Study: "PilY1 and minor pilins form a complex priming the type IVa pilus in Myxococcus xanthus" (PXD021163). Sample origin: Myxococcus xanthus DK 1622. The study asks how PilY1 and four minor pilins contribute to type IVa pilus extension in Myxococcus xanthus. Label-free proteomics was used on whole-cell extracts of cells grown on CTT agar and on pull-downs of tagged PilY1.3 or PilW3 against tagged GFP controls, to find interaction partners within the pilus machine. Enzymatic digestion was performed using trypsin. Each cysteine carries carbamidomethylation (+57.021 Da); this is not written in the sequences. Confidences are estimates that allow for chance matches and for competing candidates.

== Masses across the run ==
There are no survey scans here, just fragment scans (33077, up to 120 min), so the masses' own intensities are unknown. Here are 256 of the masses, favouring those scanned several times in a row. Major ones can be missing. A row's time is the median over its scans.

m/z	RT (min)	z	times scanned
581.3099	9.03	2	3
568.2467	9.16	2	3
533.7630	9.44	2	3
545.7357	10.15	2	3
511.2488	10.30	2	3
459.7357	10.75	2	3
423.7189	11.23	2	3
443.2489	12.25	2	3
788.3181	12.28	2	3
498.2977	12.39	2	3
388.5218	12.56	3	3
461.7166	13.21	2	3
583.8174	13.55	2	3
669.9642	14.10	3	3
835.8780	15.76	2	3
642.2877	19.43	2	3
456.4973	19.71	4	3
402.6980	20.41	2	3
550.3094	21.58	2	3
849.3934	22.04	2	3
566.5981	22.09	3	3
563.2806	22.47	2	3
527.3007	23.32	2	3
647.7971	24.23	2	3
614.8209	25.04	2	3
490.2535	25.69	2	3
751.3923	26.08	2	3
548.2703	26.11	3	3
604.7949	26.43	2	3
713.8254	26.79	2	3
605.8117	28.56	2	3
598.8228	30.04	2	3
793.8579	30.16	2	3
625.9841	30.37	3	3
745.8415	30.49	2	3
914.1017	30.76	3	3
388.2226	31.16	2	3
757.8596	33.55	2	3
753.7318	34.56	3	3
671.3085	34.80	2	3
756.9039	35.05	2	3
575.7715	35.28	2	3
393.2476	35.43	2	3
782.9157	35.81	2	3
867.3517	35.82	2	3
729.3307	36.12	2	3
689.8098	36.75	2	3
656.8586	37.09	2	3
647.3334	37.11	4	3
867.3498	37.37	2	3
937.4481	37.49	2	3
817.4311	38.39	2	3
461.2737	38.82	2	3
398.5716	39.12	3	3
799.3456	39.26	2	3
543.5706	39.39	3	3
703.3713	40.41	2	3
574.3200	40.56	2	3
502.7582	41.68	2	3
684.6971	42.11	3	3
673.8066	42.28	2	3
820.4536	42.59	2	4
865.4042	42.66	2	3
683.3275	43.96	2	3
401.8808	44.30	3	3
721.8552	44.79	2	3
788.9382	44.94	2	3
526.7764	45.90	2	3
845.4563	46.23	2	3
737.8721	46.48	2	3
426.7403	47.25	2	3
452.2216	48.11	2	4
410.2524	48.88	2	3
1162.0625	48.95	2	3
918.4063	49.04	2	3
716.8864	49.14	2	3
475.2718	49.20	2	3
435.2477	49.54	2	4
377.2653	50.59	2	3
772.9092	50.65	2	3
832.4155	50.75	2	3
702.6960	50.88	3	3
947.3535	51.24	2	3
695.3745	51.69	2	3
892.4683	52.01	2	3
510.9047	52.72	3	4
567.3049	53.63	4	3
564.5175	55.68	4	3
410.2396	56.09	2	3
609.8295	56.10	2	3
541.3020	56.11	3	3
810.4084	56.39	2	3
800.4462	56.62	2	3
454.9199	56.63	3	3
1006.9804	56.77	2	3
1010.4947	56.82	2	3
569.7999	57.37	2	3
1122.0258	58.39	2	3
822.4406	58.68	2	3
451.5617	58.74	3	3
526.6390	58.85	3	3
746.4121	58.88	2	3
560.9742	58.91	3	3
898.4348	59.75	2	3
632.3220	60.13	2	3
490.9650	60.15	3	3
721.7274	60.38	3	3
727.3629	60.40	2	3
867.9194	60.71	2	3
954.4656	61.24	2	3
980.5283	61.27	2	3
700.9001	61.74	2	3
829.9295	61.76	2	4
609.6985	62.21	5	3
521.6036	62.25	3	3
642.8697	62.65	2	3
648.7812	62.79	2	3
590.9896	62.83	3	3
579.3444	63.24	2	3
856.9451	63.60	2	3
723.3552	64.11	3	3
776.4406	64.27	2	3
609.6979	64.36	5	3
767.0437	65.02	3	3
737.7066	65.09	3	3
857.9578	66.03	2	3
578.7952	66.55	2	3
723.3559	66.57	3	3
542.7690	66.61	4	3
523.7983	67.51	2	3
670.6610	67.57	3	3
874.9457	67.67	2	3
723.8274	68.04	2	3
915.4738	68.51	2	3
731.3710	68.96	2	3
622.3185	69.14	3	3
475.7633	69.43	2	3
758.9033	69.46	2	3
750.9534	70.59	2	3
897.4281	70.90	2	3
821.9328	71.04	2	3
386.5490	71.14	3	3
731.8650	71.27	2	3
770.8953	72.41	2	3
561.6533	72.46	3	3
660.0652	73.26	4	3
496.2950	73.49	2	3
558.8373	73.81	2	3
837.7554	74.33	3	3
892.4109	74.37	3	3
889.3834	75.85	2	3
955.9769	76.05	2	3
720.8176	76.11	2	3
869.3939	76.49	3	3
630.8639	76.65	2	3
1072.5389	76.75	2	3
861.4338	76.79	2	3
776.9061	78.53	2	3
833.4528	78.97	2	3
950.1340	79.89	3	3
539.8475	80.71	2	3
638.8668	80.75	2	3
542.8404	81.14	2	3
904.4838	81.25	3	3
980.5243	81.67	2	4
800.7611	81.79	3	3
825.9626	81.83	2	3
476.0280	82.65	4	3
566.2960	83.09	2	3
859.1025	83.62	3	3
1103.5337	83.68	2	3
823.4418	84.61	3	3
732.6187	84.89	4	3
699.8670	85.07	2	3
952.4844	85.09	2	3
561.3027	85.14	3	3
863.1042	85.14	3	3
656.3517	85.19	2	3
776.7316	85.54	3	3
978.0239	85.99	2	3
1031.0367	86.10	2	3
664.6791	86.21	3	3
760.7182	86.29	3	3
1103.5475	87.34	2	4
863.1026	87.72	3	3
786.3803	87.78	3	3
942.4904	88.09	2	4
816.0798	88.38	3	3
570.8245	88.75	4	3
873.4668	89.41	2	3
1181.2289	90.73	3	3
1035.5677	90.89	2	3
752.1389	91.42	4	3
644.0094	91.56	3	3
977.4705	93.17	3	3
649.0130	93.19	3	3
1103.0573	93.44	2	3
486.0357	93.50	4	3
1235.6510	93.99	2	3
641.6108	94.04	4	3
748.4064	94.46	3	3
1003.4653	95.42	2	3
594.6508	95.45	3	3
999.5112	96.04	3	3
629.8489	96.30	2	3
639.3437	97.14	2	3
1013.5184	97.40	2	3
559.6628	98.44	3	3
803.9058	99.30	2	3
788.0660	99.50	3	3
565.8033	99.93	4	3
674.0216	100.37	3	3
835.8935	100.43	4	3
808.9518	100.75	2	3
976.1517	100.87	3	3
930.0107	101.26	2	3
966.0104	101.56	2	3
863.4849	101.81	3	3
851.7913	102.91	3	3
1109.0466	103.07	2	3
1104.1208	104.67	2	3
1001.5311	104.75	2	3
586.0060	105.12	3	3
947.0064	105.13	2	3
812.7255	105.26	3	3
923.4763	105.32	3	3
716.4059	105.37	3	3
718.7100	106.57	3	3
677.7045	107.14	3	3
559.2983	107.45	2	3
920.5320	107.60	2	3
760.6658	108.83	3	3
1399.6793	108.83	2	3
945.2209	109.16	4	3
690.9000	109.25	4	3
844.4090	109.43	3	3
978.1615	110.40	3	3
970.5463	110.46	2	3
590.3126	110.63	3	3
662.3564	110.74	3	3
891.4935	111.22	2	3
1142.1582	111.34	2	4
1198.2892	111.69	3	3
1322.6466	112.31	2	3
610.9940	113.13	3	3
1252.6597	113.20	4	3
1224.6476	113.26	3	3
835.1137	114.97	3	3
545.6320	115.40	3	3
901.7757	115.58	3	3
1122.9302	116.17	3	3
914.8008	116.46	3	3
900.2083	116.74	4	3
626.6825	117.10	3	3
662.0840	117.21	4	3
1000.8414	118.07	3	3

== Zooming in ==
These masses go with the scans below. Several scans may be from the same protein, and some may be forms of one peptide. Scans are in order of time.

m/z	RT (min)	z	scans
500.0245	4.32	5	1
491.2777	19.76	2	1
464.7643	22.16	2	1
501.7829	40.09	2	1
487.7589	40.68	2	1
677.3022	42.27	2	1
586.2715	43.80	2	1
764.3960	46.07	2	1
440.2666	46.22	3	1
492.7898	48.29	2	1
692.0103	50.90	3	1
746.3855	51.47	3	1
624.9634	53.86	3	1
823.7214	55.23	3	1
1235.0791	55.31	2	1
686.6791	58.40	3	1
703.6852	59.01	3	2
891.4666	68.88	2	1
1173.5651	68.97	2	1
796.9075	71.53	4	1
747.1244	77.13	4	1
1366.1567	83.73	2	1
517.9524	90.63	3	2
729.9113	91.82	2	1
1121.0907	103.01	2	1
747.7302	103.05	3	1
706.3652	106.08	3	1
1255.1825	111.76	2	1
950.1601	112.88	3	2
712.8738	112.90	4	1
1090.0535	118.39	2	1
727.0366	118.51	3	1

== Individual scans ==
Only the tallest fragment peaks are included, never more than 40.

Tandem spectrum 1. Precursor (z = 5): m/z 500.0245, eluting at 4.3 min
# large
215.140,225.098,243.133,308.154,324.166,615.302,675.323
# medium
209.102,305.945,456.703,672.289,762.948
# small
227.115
Peak labels: 227.115 [y2 +AH]; 324.166 [y3 +P]; 615.302 [y6 +PGH]; 308.154 [y6^2]; 243.133 [b2 +LE]; 675.323 [b6]; 209.102 [y2-18]; 215.140 [a2]; 225.098 [int(HS)]
Proposed peptide: LEAHSHPPGEHGHDHGGEPGHPAH
Conf.: uncertain
Source protein: Uncharacterized protein (MXAN_6625, Q1CXY0), if the peptide is right

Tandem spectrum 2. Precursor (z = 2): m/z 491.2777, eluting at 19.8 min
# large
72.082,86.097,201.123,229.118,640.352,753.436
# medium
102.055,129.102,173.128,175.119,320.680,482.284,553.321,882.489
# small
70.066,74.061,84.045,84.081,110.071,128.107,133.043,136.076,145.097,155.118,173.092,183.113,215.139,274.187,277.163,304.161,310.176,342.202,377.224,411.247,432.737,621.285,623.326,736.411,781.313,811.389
Peak labels: 175.119 [y1 +R]; 274.187 [y2 +V]; 411.247 [y3 +H]; 482.284 [y4 +A]; 553.321 [y5 +A]; 277.163 [y5^2]; 640.352 [y6 +S]; 320.680 [y6^2]; 753.436 [y7 +L]; 377.224 [y7^2]; 229.118 [b2 +VE]; 342.202 [b3 +L]; 623.326 [y6-17]; 736.411 [y7-17]; 432.737 [y8-18^2]; 201.123 [a2]; 72.082 [imm V]; 84.045 [imm E-18]; 86.097 [imm L/I]; 102.055 [imm E]; 110.071 [imm H]
Proposed peptide: VELSAAHVR
Conf.: secure
Source protein: Glycine dehydrogenase (decarboxylating) (gcvP, Q1D7X2)

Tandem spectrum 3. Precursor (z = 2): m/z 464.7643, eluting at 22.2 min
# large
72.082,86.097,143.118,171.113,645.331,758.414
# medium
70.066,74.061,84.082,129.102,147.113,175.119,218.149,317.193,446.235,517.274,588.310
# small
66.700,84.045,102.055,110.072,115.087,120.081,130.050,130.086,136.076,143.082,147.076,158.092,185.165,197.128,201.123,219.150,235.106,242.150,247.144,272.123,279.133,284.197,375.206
Peak labels: 175.119 [y1 +R]; 317.193 [y3 +AA]; 446.235 [y4 +E]; 517.274 [y5 +A]; 588.310 [y6 +A]; 645.331 [y7 +G]; 758.414 [y8 +L]; 171.113 [b2 +AV]; 284.197 [b3 +L]; 158.092 [y1-17]; 143.118 [a2]; 115.087 [int(AA-28)]; 143.082 [int(AA)]; 242.150 [int(LGA)]; 272.123 [int(AAE)]; 72.082 [imm V]; 84.045 [imm E-18]; 86.097 [imm L/I]; 102.055 [imm E]
Proposed peptide: AVLGAAEAAR
Conf.: secure
Source protein: Glycine dehydrogenase (decarboxylating) (gcvP, Q1D7X2)

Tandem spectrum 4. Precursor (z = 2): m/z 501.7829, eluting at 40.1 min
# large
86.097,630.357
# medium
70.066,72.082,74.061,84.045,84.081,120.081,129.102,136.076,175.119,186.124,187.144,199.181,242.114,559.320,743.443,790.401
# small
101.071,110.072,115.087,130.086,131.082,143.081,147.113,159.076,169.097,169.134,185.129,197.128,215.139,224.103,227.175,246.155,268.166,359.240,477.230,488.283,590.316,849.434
Peak labels: 175.119 [y1 +R]; 246.155 [y2 +A]; 359.240 [y3 +L]; 488.283 [y4 +E]; 559.320 [y5 +A]; 630.357 [y6 +A]; 743.443 [y7 +L]; 159.076 [b2 +AS]; 242.114 [b3-18]; 131.082 [a2]; 115.087 [int(AA-28)]; 143.081 [int(AA)]; 185.129 [int(LA)]; 187.144 [int(TL-28)]; 197.128 [int(TL-18)]; 215.139 [int(TL)]; 74.061 [imm T]; 84.045 [imm E-18]; 86.097 [imm L/I]
Proposed peptide: ASTLAAELAR
Conf.: secure
Source protein: Universal stress family protein (MXAN_7164, Q1CWE6)

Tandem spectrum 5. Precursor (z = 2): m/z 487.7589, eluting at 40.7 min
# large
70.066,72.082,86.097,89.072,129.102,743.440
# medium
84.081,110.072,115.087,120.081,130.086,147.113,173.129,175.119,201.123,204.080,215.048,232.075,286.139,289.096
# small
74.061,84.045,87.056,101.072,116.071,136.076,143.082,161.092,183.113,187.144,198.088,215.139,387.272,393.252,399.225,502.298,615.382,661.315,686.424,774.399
Peak labels: 175.119 [y1 +R]; 387.272 [y3 +VI]; 502.298 [y4 +D]; 615.382 [y5 +L]; 686.424 [y6 +A]; 743.440 [y7 +G]; 232.075 [b2 +AC]; 289.096 [b3 +G]; 204.080 [a2]; 399.225 [int(ALDV)]; 72.082 [imm V]; 86.097 [imm L/I]
Proposed peptide: ACGALDVIR
Conf.: secure
Source protein: diphosphomevalonate decarboxylase (mvaD, Q1D2F0)

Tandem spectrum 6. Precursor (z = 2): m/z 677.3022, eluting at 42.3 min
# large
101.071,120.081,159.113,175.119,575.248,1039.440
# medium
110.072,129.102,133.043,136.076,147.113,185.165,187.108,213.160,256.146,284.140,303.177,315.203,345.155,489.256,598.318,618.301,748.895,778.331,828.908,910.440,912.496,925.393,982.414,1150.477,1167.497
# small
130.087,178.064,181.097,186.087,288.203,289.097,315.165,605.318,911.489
Peak labels: 175.119 [y1 +R]; 303.177 [y2 +Q]; 489.256 [y3 +W]; 618.301 [y4 +E]; 778.331 [y5 +C]; 925.393 [y6 +F]; 982.414 [y7 +G]; 1039.440 [y8 +G]; 1167.497 [y9 +Q]; 187.108 [b2 +SV]; 315.165 [b3 +Q]; 1150.477 [y9-17]; 575.248 [y9-18^2]; 159.113 [a2]; 186.087 [int(QG)]; 101.071 [imm Q]; 120.081 [imm F]; 133.043 [imm C(cam)]
Proposed peptide: SVQGGFCEWQR
Conf.: secure
Source protein: diphosphomevalonate decarboxylase (mvaD, Q1D2F0)

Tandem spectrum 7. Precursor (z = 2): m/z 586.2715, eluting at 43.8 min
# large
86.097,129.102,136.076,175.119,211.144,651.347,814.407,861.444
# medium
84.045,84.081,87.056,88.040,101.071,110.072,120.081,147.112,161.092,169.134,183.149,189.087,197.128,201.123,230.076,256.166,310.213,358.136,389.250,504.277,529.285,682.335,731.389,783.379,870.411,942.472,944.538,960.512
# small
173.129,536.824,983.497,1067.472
Peak labels: 175.119 [y1 +R]; 389.250 [y3 +TL]; 504.277 [y4 +D]; 651.347 [y5 +F]; 814.407 [y6 +Y]; 942.472 [y7 +Q]; 230.076 [b2 +ND]; 358.136 [b3 +Q]; 87.056 [a1]; 84.045 [imm Q-17]; 86.097 [imm L/I]; 88.040 [imm D]; 101.071 [imm Q]; 120.081 [imm F]; 136.076 [imm Y]
Proposed peptide: NDQYFDTLR
Conf.: secure
Source protein: Glycine dehydrogenase (decarboxylating) (gcvP, Q1D7X2)

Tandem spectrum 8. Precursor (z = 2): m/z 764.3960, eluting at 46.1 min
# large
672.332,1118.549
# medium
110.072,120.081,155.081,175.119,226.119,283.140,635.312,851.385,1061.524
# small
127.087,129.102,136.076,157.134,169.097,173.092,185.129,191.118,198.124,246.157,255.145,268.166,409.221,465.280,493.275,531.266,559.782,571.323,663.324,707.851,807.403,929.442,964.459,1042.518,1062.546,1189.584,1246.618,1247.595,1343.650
Peak labels: 175.119 [y1 +R]; 246.157 [y2 +A]; 409.221 [y3 +Y]; 635.312 [y5 +PE]; 851.385 [y7 +SE]; 964.459 [y8 +L]; 1061.524 [y9 +P]; 531.266 [y9^2]; 1118.549 [y10 +G]; 559.782 [y10^2]; 1189.584 [y11 +A]; 1246.618 [y12 +G]; 1343.650 [y13 +P]; 672.332 [y13^2]; 707.851 [y14^2 +A]; 185.129 [b2 +LA]; 663.324 [y13-18^2]; 157.134 [a2]; 127.087 [int(PG-28)]; 155.081 [int(PG)]; 169.097 [int(AP)]; 226.119 [int(APG)]; 268.166 [int(GPL)]; 283.140 [int(PGAG)]; 493.275 [int(PGAGPL)]; 136.076 [imm Y]
Proposed peptide: LAPGAGPLSEPEYAR
Conf.: secure
Source protein: Oxidoreductase, short-chain dehydrogenase/reductase family (MXAN_6877, Q1CX81)

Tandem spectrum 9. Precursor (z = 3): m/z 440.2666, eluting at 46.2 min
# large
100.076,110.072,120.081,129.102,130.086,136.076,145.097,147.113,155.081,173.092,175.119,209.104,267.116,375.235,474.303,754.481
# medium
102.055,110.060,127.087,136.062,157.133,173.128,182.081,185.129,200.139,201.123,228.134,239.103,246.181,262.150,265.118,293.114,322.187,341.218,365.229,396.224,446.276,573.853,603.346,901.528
Peak labels: 147.113 [y1 +K]; 246.181 [y2 +V]; 754.481 [y7]; 446.276 [y8^2 +H]; 573.853 [y11^2 +ALA]; 173.092 [b2 +AT]; 129.102 [y1-18]; 130.086 [y1-17]; 155.081 [b2-18]; 145.097 [a2]; 322.187 [int(LAH)]; 396.224 [int(PNIA)]; 110.072 [imm H]
Proposed peptide: ATALAHPNIALVK
Conf.: probable
Source protein: diphosphomevalonate decarboxylase (mvaD, Q1D2F0)

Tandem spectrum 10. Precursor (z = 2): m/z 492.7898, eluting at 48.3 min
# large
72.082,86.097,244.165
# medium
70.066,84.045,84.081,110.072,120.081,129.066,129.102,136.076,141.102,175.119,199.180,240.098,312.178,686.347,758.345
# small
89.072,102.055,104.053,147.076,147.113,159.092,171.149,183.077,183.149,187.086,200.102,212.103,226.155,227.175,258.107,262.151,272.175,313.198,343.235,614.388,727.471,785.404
Peak labels: 147.113 [y1 +K]; 244.165 [y2 +P]; 343.235 [y3 +V]; 614.388 [y6 +SAL]; 727.471 [y7 +L]; 258.107 [b2 +EQ]; 129.102 [y1-18]; 226.155 [y2-18]; 240.098 [b2-18]; 102.055 [a1]; 70.066 [imm P]; 72.082 [imm V]; 84.045 [imm E-18]; 84.081 [imm K-17]; 86.097 [imm L/I]
Proposed peptide: EQLSALVPK
Conf.: secure
Source protein: Universal stress family protein (MXAN_7164, Q1CWE6)

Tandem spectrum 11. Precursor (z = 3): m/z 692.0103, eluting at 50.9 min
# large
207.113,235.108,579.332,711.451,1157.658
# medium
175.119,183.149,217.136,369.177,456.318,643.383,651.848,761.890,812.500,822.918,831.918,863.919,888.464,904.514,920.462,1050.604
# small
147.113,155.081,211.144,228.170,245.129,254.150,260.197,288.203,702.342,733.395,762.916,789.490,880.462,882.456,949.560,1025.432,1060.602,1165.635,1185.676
Peak labels: 175.119 [y1 +R]; 288.203 [y2 +L]; 711.451 [y6]; 812.500 [y7 +T]; 949.560 [y8 +H]; 1050.604 [y9 +T]; 1165.635 [y10 +D]; 651.848 [y11^2 +H]; 761.890 [y13^2 +GY]; 863.919 [y15^2 +GM[Oxidation]]; 920.462 [y16^2 +I]; 235.108 [b2 +SF]; 831.918 [y15-64^2]; 888.464 [y16-64^2]; 207.113 [a2]
Proposed peptide: SFIGM[Oxidation]GYHDTHTPNVILR
Conf.: secure
Source protein: Glycine dehydrogenase (decarboxylating) (gcvP, Q1D7X2)

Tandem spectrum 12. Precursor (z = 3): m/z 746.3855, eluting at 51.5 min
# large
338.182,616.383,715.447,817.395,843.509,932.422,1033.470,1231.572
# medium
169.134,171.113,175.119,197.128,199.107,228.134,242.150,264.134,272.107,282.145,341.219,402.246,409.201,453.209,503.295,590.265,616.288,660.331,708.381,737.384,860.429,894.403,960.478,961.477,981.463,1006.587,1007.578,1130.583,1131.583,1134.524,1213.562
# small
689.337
Peak labels: 175.119 [y1 +R]; 338.182 [y2 +Y]; 453.209 [y3 +D]; 590.265 [y4 +H]; 689.337 [y5 +V]; 817.395 [y7 +GA]; 409.201 [y7^2]; 932.422 [y8 +D]; 1033.470 [y9 +T]; 1134.524 [y10 +T]; 1231.572 [y11 +P]; 616.288 [y11^2]; 503.295 [b5]; 616.383 [b6 +L]; 715.447 [b7 +V]; 843.509 [b8 +Q]; 1213.562 [y11-18]; 171.113 [int(AV)]; 199.107 [int(PT)]; 228.134 [int(VQ)]; 242.150 [int(GAL)]; 341.219 [int(LVQ)]
Proposed peptide: KFVGALVQYPTTDGAVHDYR
Conf.: secure
Source protein: Glycine dehydrogenase (decarboxylating) (gcvP, Q1D7X2)

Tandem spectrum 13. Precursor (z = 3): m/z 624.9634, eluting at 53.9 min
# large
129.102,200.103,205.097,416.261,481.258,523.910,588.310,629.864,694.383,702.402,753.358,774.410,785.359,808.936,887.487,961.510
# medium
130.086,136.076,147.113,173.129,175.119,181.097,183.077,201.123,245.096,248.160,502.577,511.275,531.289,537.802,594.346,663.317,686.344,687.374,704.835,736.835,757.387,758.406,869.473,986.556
Peak labels: 147.113 [y1 +K]; 248.160 [y2 +T]; 686.344 [y6]; 757.387 [y7 +A]; 663.317 [y13^2]; 736.835 [y14^2 +M[Oxidation]]; 785.359 [y15^2 +P]; 523.910 [y15^3]; 205.097 [b2 +FG]; 129.102 [y1-18]; 130.086 [y1-17]; 704.835 [y14-64^2]; 753.358 [y15-64^2]; 136.076 [imm Y]
Proposed peptide: FGVPM[Oxidation]GYGGPHAGYFATK
Conf.: probable
Source protein: Glycine dehydrogenase (decarboxylating) (gcvP, Q1D7X2)
Probable co-eluting peptide: KVTVAETGTVLSVGDGIAR, 3+, precursor 625.02. Ions: 175.119 [y1]; 416.261 [y4]; 531.289 [y5]; 588.310 [y6]; 687.374 [y7]; 774.410 [y8]; 887.487 [b9]; 986.556 [b10]

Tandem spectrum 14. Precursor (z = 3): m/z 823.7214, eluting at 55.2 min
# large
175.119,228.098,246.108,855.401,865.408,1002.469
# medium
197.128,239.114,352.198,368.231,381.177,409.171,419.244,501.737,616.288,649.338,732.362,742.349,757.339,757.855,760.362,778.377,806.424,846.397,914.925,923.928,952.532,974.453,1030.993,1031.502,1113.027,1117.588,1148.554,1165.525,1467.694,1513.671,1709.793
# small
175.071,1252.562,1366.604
Peak labels: 175.119 [y1 +R]; 419.244 [y3 +ML]; 649.338 [y5 +TE]; 778.377 [y6 +E]; 865.408 [y7 +S]; 1002.469 [y8 +H]; 501.737 [y8^2]; 1165.525 [y9 +Y]; 1252.562 [y10 +S]; 1366.604 [y11 +N]; 1513.671 [y12 +F]; 757.339 [y12^2]; 1709.793 [y14 +PV]; 855.401 [y14^2]; 923.928 [y15^2 +H]; 974.453 [y16^2 +T]; 1030.993 [y17^2 +L]; 175.071 [b2 +SS]; 246.108 [b3 +A]; 409.171 [b4 +Y]; 760.362 [b7 +LTH]; 1467.694 [b13]; 846.397 [b15^2 +HS]; 381.177 [y6-17^2]; 914.925 [y15-18^2]; 228.098 [b3-18]; 742.349 [b7-18]; 732.362 [a7]; 197.128 [int(PV)]; 239.114 [int(TH)]; 352.198 [int(LTH)]; 1031.502 [y17^2 iso1]
Proposed peptide: SSAYLTHPVFNSYHSETEMLR
Conf.: secure
Source protein: Glycine dehydrogenase (decarboxylating) (gcvP, Q1D7X2)

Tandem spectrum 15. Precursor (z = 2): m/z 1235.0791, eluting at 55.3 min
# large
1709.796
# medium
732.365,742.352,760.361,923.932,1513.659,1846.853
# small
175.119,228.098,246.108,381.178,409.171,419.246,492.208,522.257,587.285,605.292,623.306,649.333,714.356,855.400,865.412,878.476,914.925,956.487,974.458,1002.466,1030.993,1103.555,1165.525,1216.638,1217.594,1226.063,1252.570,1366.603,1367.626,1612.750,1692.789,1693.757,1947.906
Same neutral mass as scan 14, in a different charge state and at about the same time. Recurring here: scan 14's y10, y11, y12, y14, y14^2, y15^2, y16^2 and y17^2.
Peak labels: 175.119 [y1 +R]; 419.246 [y3 +ML]; 649.333 [y5 +TE]; 865.412 [y7 +SE]; 1002.466 [y8 +H]; 1165.525 [y9 +Y]; 1252.570 [y10 +S]; 1366.603 [y11 +N]; 1513.659 [y12 +F]; 1612.750 [y13 +V]; 1709.796 [y14 +P]; 855.400 [y14^2]; 1846.853 [y15 +H]; 923.932 [y15^2]; 1947.906 [y16 +T]; 974.458 [y16^2]; 1030.993 [y17^2 +L]; 246.108 [b3 +SSA]; 409.171 [b4 +Y]; 522.257 [b5 +L]; 623.306 [b6 +T]; 760.361 [b7 +H]; 956.487 [b9 +PV]; 1103.555 [b10 +F]; 1217.594 [b11 +N]; 1692.789 [y14-17]; 914.925 [y15-18^2]; 228.098 [b3-18]; 605.292 [b6-18]; 742.352 [b7-18]; 381.178 [a4]; 732.365 [a7]; 1226.063 [parent-18^2]
Proposed peptide: SSAYLTHPVFNSYHSETEMLR
Conf.: secure
Source protein: Glycine dehydrogenase (decarboxylating) (gcvP, Q1D7X2)

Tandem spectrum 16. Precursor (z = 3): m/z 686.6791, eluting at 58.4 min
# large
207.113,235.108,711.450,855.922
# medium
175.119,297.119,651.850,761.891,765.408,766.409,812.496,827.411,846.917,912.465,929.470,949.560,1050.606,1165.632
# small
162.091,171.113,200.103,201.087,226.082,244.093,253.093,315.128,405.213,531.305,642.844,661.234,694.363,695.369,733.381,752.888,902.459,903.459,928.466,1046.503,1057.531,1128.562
Compared with scan 11, this peptide measures about 15.99 Da lighter. Recurring here: that scan's y1, y6, y7, y8, y9, y10, y11^2 and y13^2. Moved by the same mass, divided by the ion's charge: that scan's y15^2 to 855.922, y16^2 to 912.465.
Peak labels: 175.119 [y1 +R]; 711.450 [y6]; 812.496 [y7 +T]; 949.560 [y8 +H]; 1050.606 [y9 +T]; 1165.632 [y10 +D]; 651.850 [y11^2 +H]; 733.381 [y12^2 +Y]; 761.891 [y13^2 +G]; 827.411 [y14^2 +M]; 855.922 [y15^2 +G]; 912.465 [y16^2 +I]; 235.108 [b2 +SF]; 405.213 [b4 +IG]; 642.844 [y11-18^2]; 752.888 [y13-18^2]; 846.917 [y15-18^2]; 903.459 [y16-18^2]; 207.113 [a2]; 171.113 [int(IG)]; 253.093 [int(HD)]
Proposed peptide: SFIGMGYHDTHTPNVILR
Conf.: secure
Source protein: Glycine dehydrogenase (decarboxylating) (gcvP, Q1D7X2)

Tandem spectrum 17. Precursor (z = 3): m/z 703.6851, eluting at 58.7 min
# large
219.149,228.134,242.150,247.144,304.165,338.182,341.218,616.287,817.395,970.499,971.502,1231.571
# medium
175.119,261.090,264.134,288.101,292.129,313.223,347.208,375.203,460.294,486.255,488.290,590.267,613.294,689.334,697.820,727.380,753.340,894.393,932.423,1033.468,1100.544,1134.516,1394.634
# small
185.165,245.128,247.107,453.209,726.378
Relative to scan 12, the neutral mass is about 128.10 Da lighter. Shared peaks include scan 12's y4, y5, y7, y8, y9, y10, y11 and y11^2. Moved by the same mass: scan 12's b5 to 375.203 (b4 here), b6 to 488.290 (b5 here).
Peak labels: 175.119 [y1 +R]; 338.182 [y2 +Y]; 453.209 [y3 +D]; 590.267 [y4 +H]; 689.334 [y5 +V]; 817.395 [y7 +GA]; 932.423 [y8 +D]; 1033.468 [y9 +T]; 1134.516 [y10 +T]; 1231.571 [y11 +P]; 616.287 [y11^2]; 1394.634 [y12 +Y]; 697.820 [y12^2]; 247.144 [b2 +FV]; 304.165 [b3 +G]; 375.203 [b4 +A]; 488.290 [b5 +L]; 753.340 [y13-17^2]; 219.149 [a2]; 347.208 [a4]; 460.294 [a5]; 228.134 [int(VQ)]; 242.150 [int(GAL)]; 264.134 [int(QY-28)]; 292.129 [int(QY)]; 341.218 [int(LVQ)]
Proposed peptide: FVGALVQYPTTDGAVHDYR
Conf.: secure
Source protein: Glycine dehydrogenase (decarboxylating) (gcvP, Q1D7X2)

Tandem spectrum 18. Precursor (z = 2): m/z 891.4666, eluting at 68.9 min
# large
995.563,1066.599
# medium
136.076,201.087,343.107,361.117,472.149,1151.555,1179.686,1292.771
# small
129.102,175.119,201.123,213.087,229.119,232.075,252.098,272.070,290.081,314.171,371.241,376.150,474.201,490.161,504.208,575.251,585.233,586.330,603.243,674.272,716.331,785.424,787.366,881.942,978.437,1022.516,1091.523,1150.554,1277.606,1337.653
Peak labels: 175.119 [y1 +R]; 371.241 [y3 +PV]; 586.330 [y6 +GGT]; 785.424 [y8 +AQ]; 995.563 [y10 +PL]; 1066.599 [y11 +A]; 1179.686 [y12 +L]; 1292.771 [y13 +L]; 290.081 [b2 +EC]; 361.117 [b3 +A]; 490.161 [b4 +E]; 603.243 [b5 +L]; 716.331 [b6 +L]; 787.366 [b7 +A]; 272.070 [b2-18]; 343.107 [b3-18]; 472.149 [b4-18]; 585.233 [b5-18]; 575.251 [a5]; 201.087 [int(AE)]; 232.075 [int(CA)]; 314.171 [int(AEL)]; 474.201 [int(CAEL)]
Proposed peptide: ECAELLAPLAQGGTPVR
Conf.: secure
Source protein: Universal stress family protein (MXAN_7164, Q1CWE6)

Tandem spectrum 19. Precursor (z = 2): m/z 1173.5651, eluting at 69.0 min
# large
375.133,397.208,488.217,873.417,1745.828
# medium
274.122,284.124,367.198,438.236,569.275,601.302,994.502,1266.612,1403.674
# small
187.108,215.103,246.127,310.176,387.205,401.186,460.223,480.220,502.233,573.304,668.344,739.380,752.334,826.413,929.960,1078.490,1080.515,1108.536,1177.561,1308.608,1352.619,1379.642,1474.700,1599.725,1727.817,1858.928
Peak labels: 310.176 [y2 +YK]; 367.198 [y3 +G]; 438.236 [y4 +A]; 569.275 [y5 +M]; 668.344 [y6 +V]; 739.380 [y7 +A]; 826.413 [y8 +S]; 994.502 [y10 +PA]; 1108.536 [y11 +N]; 1266.612 [y13 +GT]; 1403.674 [y14 +H]; 1474.700 [y15 +A]; 1745.828 [y18 +PSS]; 873.417 [y18^2]; 929.960 [y19^2 +I]; 215.103 [b2 +DV]; 375.133 [b3 +C]; 488.217 [b4 +L]; 601.302 [b5 +I]; 1080.515 [b10]; 1352.619 [b13 +GTN]; 1727.817 [y18-18]; 187.108 [a2]; 460.223 [a4]; 573.304 [a5]; 246.127 [int(CL-28)]; 274.122 [int(CL)]; 387.205 [int(CLI)]; 480.220 [int(PSSAH)]
Proposed peptide: DVCLIPSSAHGTNPASAVMAGYK
Conf.: secure
Source protein: Glycine dehydrogenase (decarboxylating) (gcvP, Q1D7X2)

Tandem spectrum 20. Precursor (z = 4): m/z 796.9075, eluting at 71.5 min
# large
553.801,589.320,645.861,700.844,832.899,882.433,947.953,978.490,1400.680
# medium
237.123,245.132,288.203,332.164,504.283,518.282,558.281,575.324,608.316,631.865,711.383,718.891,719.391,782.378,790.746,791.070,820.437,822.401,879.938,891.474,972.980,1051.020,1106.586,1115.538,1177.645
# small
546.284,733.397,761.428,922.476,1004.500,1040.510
Peak labels: 288.203 [y2 +IR]; 546.284 [y4 +EE]; 822.401 [y6 +FE]; 978.490 [y8 +GV]; 1115.538 [y9 +H]; 558.281 [y9^2]; 1400.680 [y12 +PST]; 700.844 [y12^2]; 782.378 [y13^2 +Y]; 832.899 [y14^2 +T]; 882.433 [y15^2 +V]; 947.953 [y16^2 +M]; 1004.500 [y17^2 +L]; 608.316 [b6]; 922.476 [b9 +KDA]; 518.282 [b10^2 +L]; 1106.586 [b11 +A]; 553.801 [b11^2]; 589.320 [b12^2 +A]; 645.861 [b13^2 +L]; 711.383 [b14^2 +M]; 719.391 [b7-17]; 245.132 [int(LM)]; 332.164 [int(MVT)]
Proposed peptide: AKAEAHKDALAALMVTYPSTHGVFEEEIR
Conf.: secure
Source protein: Glycine dehydrogenase (decarboxylating) (gcvP, Q1D7X2)

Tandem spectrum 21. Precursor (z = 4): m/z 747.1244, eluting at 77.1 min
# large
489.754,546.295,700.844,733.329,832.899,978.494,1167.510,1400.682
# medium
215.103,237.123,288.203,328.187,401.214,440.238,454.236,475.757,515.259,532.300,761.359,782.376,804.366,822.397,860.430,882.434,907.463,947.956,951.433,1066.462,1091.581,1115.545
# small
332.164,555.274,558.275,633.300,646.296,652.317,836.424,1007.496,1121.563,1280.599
Against scan 20, the neutral mass is about 199.13 Da lighter. The peaks in common include that scan's y9, y9^2, y12, y12^2, y13^2, y14^2, y15^2 and y16^2. Shifted by that mass, divided by the ion's charge: that scan's b11 to 907.463 (b9 here), b11^2 to 454.236 (b9^2 here), b12^2 to 489.754 (b10^2 here).
Peak labels: 288.203 [y2 +IR]; 822.397 [y6]; 1115.545 [y9 +HGV]; 558.275 [y9^2]; 1400.682 [y12 +PST]; 700.844 [y12^2]; 782.376 [y13^2 +Y]; 832.899 [y14^2 +T]; 882.434 [y15^2 +V]; 947.956 [y16^2 +M]; 836.424 [b8]; 907.463 [b9 +A]; 454.236 [b9^2]; 978.494 [b10 +A]; 489.754 [b10^2]; 1091.581 [b11 +L]; 332.164 [int(MVT)]
Proposed peptide: AEAHKDALAALMVTYPSTHGVFEEEIR
Conf.: secure
Source protein: Glycine dehydrogenase (decarboxylating) (gcvP, Q1D7X2)
Probable co-eluting peptide: DVLTDFASMNPER, 2+, precursor 747.85. Ions: 215.103 [b2]; 328.187 [b3]; 401.214 [y3]; 515.259 [y4]; 646.296 [y5]; 733.329 [y6]; 804.366 [y7]; 951.433 [y8]; 1066.462 [y9]; 1167.510 [y10]; 1280.599 [y11]

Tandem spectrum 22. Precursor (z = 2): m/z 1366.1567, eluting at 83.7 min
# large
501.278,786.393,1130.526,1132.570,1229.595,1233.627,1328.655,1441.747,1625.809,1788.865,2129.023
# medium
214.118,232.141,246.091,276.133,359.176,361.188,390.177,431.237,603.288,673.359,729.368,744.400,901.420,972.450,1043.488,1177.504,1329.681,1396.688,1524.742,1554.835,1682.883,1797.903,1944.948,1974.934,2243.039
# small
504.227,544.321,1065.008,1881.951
Peak labels: 232.141 [y2 +GR]; 431.237 [y4 +AQ]; 544.321 [y5 +I]; 673.359 [y6 +E]; 744.400 [y7 +A]; 1132.570 [y10 +PYQ]; 1233.627 [y11 +T]; 1396.688 [y12 +Y]; 1524.742 [y13 +Q]; 1625.809 [y14 +T]; 1788.865 [y15 +Y]; 1974.934 [y16 +W]; 2129.023 [y18 +PG]; 1065.008 [y18^2]; 2243.039 [y19 +N]; 214.118 [b2 +NV]; 361.188 [b3 +F]; 603.288 [b5 +QN]; 276.133 [int(FQ)]; 390.177 [int(FQN)]; 504.227 [int(PGWY)]
Proposed peptide: NVFQNPGWYTQYTPYQAEIAQGR
Conf.: probable
Source protein: Glycine dehydrogenase (decarboxylating) (gcvP, Q1D7X2)

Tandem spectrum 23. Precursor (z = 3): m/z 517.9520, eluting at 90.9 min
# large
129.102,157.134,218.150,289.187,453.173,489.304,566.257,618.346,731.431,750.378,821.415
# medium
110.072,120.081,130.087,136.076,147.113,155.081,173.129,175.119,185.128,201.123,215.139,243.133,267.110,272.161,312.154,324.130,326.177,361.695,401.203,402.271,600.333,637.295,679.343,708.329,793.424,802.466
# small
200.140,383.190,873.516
Peak labels: 147.113 [y1 +K]; 218.150 [y2 +A]; 289.187 [y3 +A]; 402.271 [y4 +I]; 489.304 [y5 +S]; 618.346 [y6 +E]; 731.431 [y7 +L]; 802.466 [y8 +A]; 324.130 [b3 +GEH]; 453.173 [b4 +E]; 566.257 [b5 +L]; 679.343 [b6 +L]; 750.378 [b7 +A]; 821.415 [b8 +A]; 129.102 [y1-18]; 130.087 [y1-17]; 200.140 [y2-18]; 201.123 [y2-17]; 272.161 [y3-17]; 600.333 [y6-18]; 793.424 [a8]; 157.134 [int(LA-28)]; 185.128 [int(LA)]; 215.139 [int(EL-28)]; 243.133 [int(EL)]; 267.110 [int(EH)]; 401.203 [int(ALES)]; 110.072 [imm H]
Proposed peptide: GEHELLAALESIAAK
Conf.: secure
Source protein: Glycine dehydrogenase (decarboxylating) (gcvP, Q1D7X2)

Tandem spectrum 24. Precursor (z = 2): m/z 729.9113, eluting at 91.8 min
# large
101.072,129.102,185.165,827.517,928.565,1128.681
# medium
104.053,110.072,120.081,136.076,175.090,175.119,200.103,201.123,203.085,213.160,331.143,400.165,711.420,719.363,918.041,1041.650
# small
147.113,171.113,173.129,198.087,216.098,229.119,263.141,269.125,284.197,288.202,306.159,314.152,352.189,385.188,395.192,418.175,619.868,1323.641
Peak labels: 175.119 [y1 +R]; 306.159 [y2 +M]; 827.517 [y7]; 928.565 [y8 +T]; 1041.650 [y9 +L]; 1128.681 [y10 +S]; 203.085 [b2 +MA]; 331.143 [b3 +Q]; 418.175 [b4 +S]; 711.420 [y6-17]; 619.868 [y11-18^2]; 400.165 [b4-18]; 175.090 [a2]; 173.129 [int(SL-28)]; 185.165 [int(LV-28)]; 198.087 [int(QS-18)]; 200.103 [int(AQ)]; 201.123 [int(SL)]; 213.160 [int(LV)]; 216.098 [int(QS)]; 101.072 [imm Q]; 104.053 [imm M]
Proposed peptide: MAQSLTVPLLVMR
Conf.: secure
Source protein: Universal stress family protein (MXAN_7164, Q1CWE6)

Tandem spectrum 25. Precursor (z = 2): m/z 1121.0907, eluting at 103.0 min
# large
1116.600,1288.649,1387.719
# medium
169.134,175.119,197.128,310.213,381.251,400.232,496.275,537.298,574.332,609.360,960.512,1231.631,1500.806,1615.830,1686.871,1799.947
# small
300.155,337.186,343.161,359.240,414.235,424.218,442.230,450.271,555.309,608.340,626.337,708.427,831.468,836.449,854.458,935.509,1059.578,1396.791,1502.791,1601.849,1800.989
Peak labels: 175.119 [y1 +R]; 359.240 [y3 +AL]; 574.332 [y5 +SQ]; 831.468 [y8 +SAV]; 960.512 [y9 +E]; 1059.578 [y10 +V]; 1116.600 [y11 +G]; 1231.631 [y12 +D]; 1288.649 [y13 +G]; 1387.719 [y14 +V]; 1500.806 [y15 +L]; 1615.830 [y16 +D]; 1686.871 [y17 +A]; 1799.947 [y18 +L]; 343.161 [b4]; 442.230 [b5 +V]; 555.309 [b6 +L]; 854.458 [b9 +ADL]; 424.218 [b5-18]; 537.298 [b6-18]; 608.340 [b7-18]; 836.449 [b9-18]; 414.235 [a5]; 169.134 [int(PV-28)]; 197.128 [int(PV)]; 300.155 [int(LAD)]; 310.213 [int(PVL)]; 381.251 [int(APVL)]; 496.275 [int(PVLAD)]; 609.360 [int(PVLADL)]
Proposed peptide: SSAPVLADLVGDGVESAVSQALR
Conf.: secure
Source protein: Glycine dehydrogenase (decarboxylating) (gcvP, Q1D7X2)

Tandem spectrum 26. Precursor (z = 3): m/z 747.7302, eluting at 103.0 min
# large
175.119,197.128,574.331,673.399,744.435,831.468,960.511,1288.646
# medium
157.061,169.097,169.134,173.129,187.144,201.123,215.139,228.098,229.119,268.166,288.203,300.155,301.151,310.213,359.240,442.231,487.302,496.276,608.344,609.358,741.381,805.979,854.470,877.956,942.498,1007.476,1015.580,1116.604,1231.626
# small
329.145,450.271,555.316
The same neutral mass as scan 25, in a different charge state and at about the same time. Recurring here: scan 25's y1, y3, y5, y8, y9, y11, y12 and y13.
Peak labels: 175.119 [y1 +R]; 288.203 [y2 +L]; 359.240 [y3 +A]; 487.302 [y4 +Q]; 574.331 [y5 +S]; 673.399 [y6 +V]; 744.435 [y7 +A]; 831.468 [y8 +S]; 960.511 [y9 +E]; 1116.604 [y11 +GV]; 1231.626 [y12 +D]; 1288.646 [y13 +G]; 442.231 [b5]; 555.316 [b6 +L]; 741.381 [b8 +AD]; 854.470 [b9 +L]; 942.498 [y9-18]; 157.061 [b2-18]; 228.098 [b3-18]; 608.344 [b7-18]; 169.097 [int(AP)]; 169.134 [int(PV-28)]; 197.128 [int(PV)]; 201.123 [int(DL-28)]; 229.119 [int(DL)]; 268.166 [int(APV)]; 300.155 [int(LAD)]; 310.213 [int(PVL)]; 329.145 [int(VGDG)]; 496.276 [int(PVLAD)]; 609.358 [int(PVLADL)]
Proposed peptide: SSAPVLADLVGDGVESAVSQALR
Conf.: secure
Source protein: Glycine dehydrogenase (decarboxylating) (gcvP, Q1D7X2)

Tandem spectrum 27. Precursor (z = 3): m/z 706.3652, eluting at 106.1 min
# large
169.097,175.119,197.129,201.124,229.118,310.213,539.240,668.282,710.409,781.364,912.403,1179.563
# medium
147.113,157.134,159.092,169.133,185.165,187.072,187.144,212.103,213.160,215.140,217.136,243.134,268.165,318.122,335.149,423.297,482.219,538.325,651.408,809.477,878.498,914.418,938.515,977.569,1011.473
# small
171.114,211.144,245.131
Peak labels: 175.119 [y1 +R]; 335.149 [y2 +C]; 482.219 [y3 +F]; 539.240 [y4 +G]; 668.282 [y5 +E]; 781.364 [y6 +L]; 912.403 [y7 +M]; 1011.473 [y8 +V]; 1179.563 [y10 +PA]; 229.118 [b2 +VE]; 538.325 [b5 +PVL]; 651.408 [b6 +L]; 809.477 [b8 +TG]; 938.515 [b9 +E]; 318.122 [y2-17]; 201.124 [a2]; 169.097 [int(PA)]; 169.133 [int(PV-28)]; 171.114 [int(AV)]; 185.165 [int(VL-28)]; 187.072 [int(GE)]; 187.144 [int(LT-28)]; 197.129 [int(PV)]; 213.160 [int(VL)]; 215.140 [int(LT)]; 217.136 [int(ML-28)]; 243.134 [int(LE)]; 245.131 [int(ML)]; 268.165 [int(PAV)]; 310.213 [int(PVL)]; 423.297 [int(PVLL)]
Proposed peptide: VEPVLLTGEPAVMLEGFCR
Conf.: secure
Source protein: Universal stress family protein (MXAN_7164, Q1CWE6)

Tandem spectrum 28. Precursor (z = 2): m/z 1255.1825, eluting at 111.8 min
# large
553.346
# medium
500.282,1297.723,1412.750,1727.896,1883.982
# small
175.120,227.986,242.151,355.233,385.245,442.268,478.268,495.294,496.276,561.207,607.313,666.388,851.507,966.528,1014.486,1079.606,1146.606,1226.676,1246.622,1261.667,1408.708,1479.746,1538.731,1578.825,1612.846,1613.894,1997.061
Peak labels: 175.120 [y1 +R]; 553.346 [y5]; 851.507 [y8 +QAV]; 966.528 [y9 +D]; 1079.606 [y10 +I]; 1226.676 [y11 +F]; 1297.723 [y12 +A]; 1412.750 [y13 +D]; 1612.846 [y15 +SL]; 1727.896 [y16 +D]; 1883.982 [y18 +GV]; 1997.061 [y19 +L]; 242.151 [b2 +QL]; 355.233 [b3 +L]; 442.268 [b4 +S]; 495.294 [b5-18]; 496.276 [b5-17]; 666.388 [b7-17]; 385.245 [int(LLSA)]
Proposed peptide: QLLSALGVDSLDAFIDQAVPPAIR
Conf.: secure
Source protein: Glycine dehydrogenase (decarboxylating) (gcvP, Q1D7X2)

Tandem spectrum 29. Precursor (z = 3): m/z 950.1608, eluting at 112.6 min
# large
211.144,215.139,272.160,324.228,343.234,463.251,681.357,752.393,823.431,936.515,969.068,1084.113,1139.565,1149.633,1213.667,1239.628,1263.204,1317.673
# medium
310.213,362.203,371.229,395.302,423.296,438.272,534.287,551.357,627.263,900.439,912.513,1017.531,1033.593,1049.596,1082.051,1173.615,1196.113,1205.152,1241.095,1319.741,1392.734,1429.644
Peak labels: 362.203 [y4]; 463.251 [y5 +T]; 534.287 [y6 +A]; 681.357 [y7 +F]; 752.393 [y8 +A]; 823.431 [y9 +A]; 936.515 [y10 +L]; 1049.596 [y11 +I]; 1392.734 [y14 +VED]; 1017.531 [y20^2]; 1082.051 [y21^2 +E]; 1139.565 [y22^2 +D]; 1196.113 [y23^2 +L]; 1239.628 [y24^2 +S]; 1317.673 [y26^2 +GV]; 215.139 [b2 +TL]; 272.160 [b3 +G]; 371.229 [b4 +V]; 1173.615 [b11]; 900.439 [b17^2]; 343.234 [a4]; 627.263 [int(PADVED)]
Proposed peptide: TLGVSLDETTRPADVEDILAAFATGTGK
Conf.: secure
Source protein: Glycine dehydrogenase (decarboxylating) (gcvP, Q1D7X2)

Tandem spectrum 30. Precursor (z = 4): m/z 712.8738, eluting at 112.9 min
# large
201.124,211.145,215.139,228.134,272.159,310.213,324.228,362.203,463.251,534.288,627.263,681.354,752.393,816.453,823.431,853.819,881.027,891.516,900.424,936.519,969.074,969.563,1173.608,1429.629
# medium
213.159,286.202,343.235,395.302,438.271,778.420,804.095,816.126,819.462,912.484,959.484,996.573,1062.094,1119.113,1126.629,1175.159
The same neutral mass as scan 29, at another charge and at about the same time. The peaks in common include scan 29's b11, y4, y5, y6, y7, y8, y9 and y10.
Peak labels: 362.203 [y4]; 463.251 [y5 +T]; 534.288 [y6 +A]; 681.354 [y7 +F]; 752.393 [y8 +A]; 823.431 [y9 +A]; 936.519 [y10 +L]; 215.139 [b2 +TL]; 272.159 [b3 +G]; 1173.608 [b11]; 627.263 [int(PADVED)]
Proposed peptide: TLGVSLDETTRPADVEDILAAFATGTGK
Conf.: probable
Source protein: Glycine dehydrogenase (decarboxylating) (gcvP, Q1D7X2)

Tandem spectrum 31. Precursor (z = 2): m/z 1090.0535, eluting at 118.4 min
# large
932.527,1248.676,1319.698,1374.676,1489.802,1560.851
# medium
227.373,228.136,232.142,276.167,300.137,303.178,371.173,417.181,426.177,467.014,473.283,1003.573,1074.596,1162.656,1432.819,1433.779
Peak labels: 232.142 [y2 +GR]; 303.178 [y3 +A]; 473.283 [y5 +AV]; 932.527 [y10]; 1003.573 [y11 +A]; 1074.596 [y12 +A]; 1248.676 [y14 +SS]; 1319.698 [y15 +A]; 1432.819 [y16 +L]; 1489.802 [y17 +G]; 1560.851 [y18 +A]; 417.181 [b4]; 228.136 [int(VAG)]; 300.137 [int(PMA)]; 371.173 [int(PMAA)]
Proposed peptide: GDFPMAAGLASSAAGFAALAVAGR
Conf.: secure
Source protein: diphosphomevalonate decarboxylase (mvaD, Q1D2F0)

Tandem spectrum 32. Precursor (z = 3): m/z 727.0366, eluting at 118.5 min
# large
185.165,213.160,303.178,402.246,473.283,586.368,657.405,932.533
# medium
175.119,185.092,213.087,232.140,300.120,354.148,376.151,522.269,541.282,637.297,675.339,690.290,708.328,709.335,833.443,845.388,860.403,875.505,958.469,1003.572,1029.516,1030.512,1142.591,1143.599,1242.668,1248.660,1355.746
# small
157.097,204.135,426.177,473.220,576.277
The same neutral mass as scan 31, in a different charge state and at about the same time. Recurring here: scan 31's y2, y3, y5, y10, y11 and y14.
Peak labels: 175.119 [y1 +R]; 232.140 [y2 +G]; 303.178 [y3 +A]; 402.246 [y4 +V]; 473.283 [y5 +A]; 586.368 [y6 +L]; 657.405 [y7 +A]; 875.505 [y9 +FA]; 932.533 [y10 +G]; 1003.572 [y11 +A]; 1248.660 [y14 +SSA]; 690.290 [b7]; 860.403 [b9 +GL]; 541.282 [int(PMAAGL)]
Proposed peptide: GDFPMAAGLASSAAGFAALAVAGR
Conf.: secure
Source protein: diphosphomevalonate decarboxylase (mvaD, Q1D2F0)
Probable co-eluting peptide: LVSPDYFLVLALHADGNFGK, 3+, precursor 726.05. Ions: 204.135 [y2]; 213.160 [b2]; 522.269 [y5]; 637.297 [y6]; 675.339 [b6]; 708.328 [y7]; 845.388 [y8]; 958.469 [y9]; 1029.516 [y10]; 1142.591 [y11]

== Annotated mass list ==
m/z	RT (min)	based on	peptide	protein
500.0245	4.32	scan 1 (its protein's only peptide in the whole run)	LEAHSHPPGEHGHDHGGEPGHPAH (uncertain)	Uncharacterized protein (Q1CXY0), if the peptide is right (rests on one peptide)
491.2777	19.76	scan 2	VELSAAHVR	gcvP
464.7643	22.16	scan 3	AVLGAAEAAR	gcvP
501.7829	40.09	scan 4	ASTLAAELAR	Universal stress family protein (Q1CWE6)
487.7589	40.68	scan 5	ACGALDVIR	mvaD
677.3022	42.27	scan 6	SVQGGFCEWQR	mvaD
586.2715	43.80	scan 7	NDQYFDTLR	gcvP
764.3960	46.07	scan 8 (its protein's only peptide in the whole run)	LAPGAGPLSEPEYAR	Oxidoreductase, short-chain dehydrogenase/reductase family (Q1CX81) (rests on one peptide)
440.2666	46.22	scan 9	ATALAHPNIALVK	mvaD
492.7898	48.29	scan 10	EQLSALVPK	Universal stress family protein (Q1CWE6)
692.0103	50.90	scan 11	SFIGM[Oxidation]GYHDTHTPNVILR	gcvP
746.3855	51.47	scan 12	KFVGALVQYPTTDGAVHDYR	gcvP
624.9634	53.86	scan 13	FGVPM[Oxidation]GYGGPHAGYFATK	gcvP
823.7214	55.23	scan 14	SSAYLTHPVFNSYHSETEMLR	gcvP
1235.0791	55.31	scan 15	SSAYLTHPVFNSYHSETEMLR	gcvP
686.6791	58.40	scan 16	SFIGMGYHDTHTPNVILR	gcvP
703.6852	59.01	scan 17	FVGALVQYPTTDGAVHDYR	gcvP
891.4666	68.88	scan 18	ECAELLAPLAQGGTPVR	Universal stress family protein (Q1CWE6)
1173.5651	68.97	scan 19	DVCLIPSSAHGTNPASAVMAGYK	gcvP
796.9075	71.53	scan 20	AKAEAHKDALAALMVTYPSTHGVFEEEIR	gcvP
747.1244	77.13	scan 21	AEAHKDALAALMVTYPSTHGVFEEEIR	gcvP
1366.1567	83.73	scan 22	NVFQNPGWYTQYTPYQAEIAQGR	gcvP
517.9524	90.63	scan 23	GEHELLAALESIAAK	gcvP
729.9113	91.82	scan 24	MAQSLTVPLLVMR	Universal stress family protein (Q1CWE6)
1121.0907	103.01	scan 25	SSAPVLADLVGDGVESAVSQALR	gcvP
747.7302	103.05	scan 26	SSAPVLADLVGDGVESAVSQALR	gcvP
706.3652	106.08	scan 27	VEPVLLTGEPAVMLEGFCR	Universal stress family protein (Q1CWE6)
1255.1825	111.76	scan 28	QLLSALGVDSLDAFIDQAVPPAIR	gcvP
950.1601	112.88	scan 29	TLGVSLDETTRPADVEDILAAFATGTGK	gcvP
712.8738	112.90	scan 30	TLGVSLDETTRPADVEDILAAFATGTGK	gcvP
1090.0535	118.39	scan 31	GDFPMAAGLASSAAGFAALAVAGR	mvaD
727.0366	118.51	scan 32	GDFPMAAGLASSAAGFAALAVAGR	mvaD

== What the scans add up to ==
- Scans 2, 3, 7, 11, 12, 13, 14, 15, 16, 17, 19, 20, 21, 22, 23, 25, 26, 28, 29 and 30: 16 peptides of Glycine dehydrogenase (decarboxylating) (gcvP, Q1D7X2). These scans cover residues 25-48, 60-74, 80-120, 211-230, 273-290, 384-411, 421-471, 473-493, 599-621 and 640-668 of its 971 residues.
- Scans 4, 10, 18, 24 and 27: 5 peptides of Universal stress family protein (MXAN_7164, Q1CWE6). These scans cover residues 29-38, 84-102, 130-142, 224-240 and 363-371 of its 443 residues.
- Scans 5, 6, 9, 31 and 32: 4 peptides of diphosphomevalonate decarboxylase (mvaD, Q1D2F0). These scans cover residues 7-19, 97-120, 146-156 and 309-317 of its 332 residues.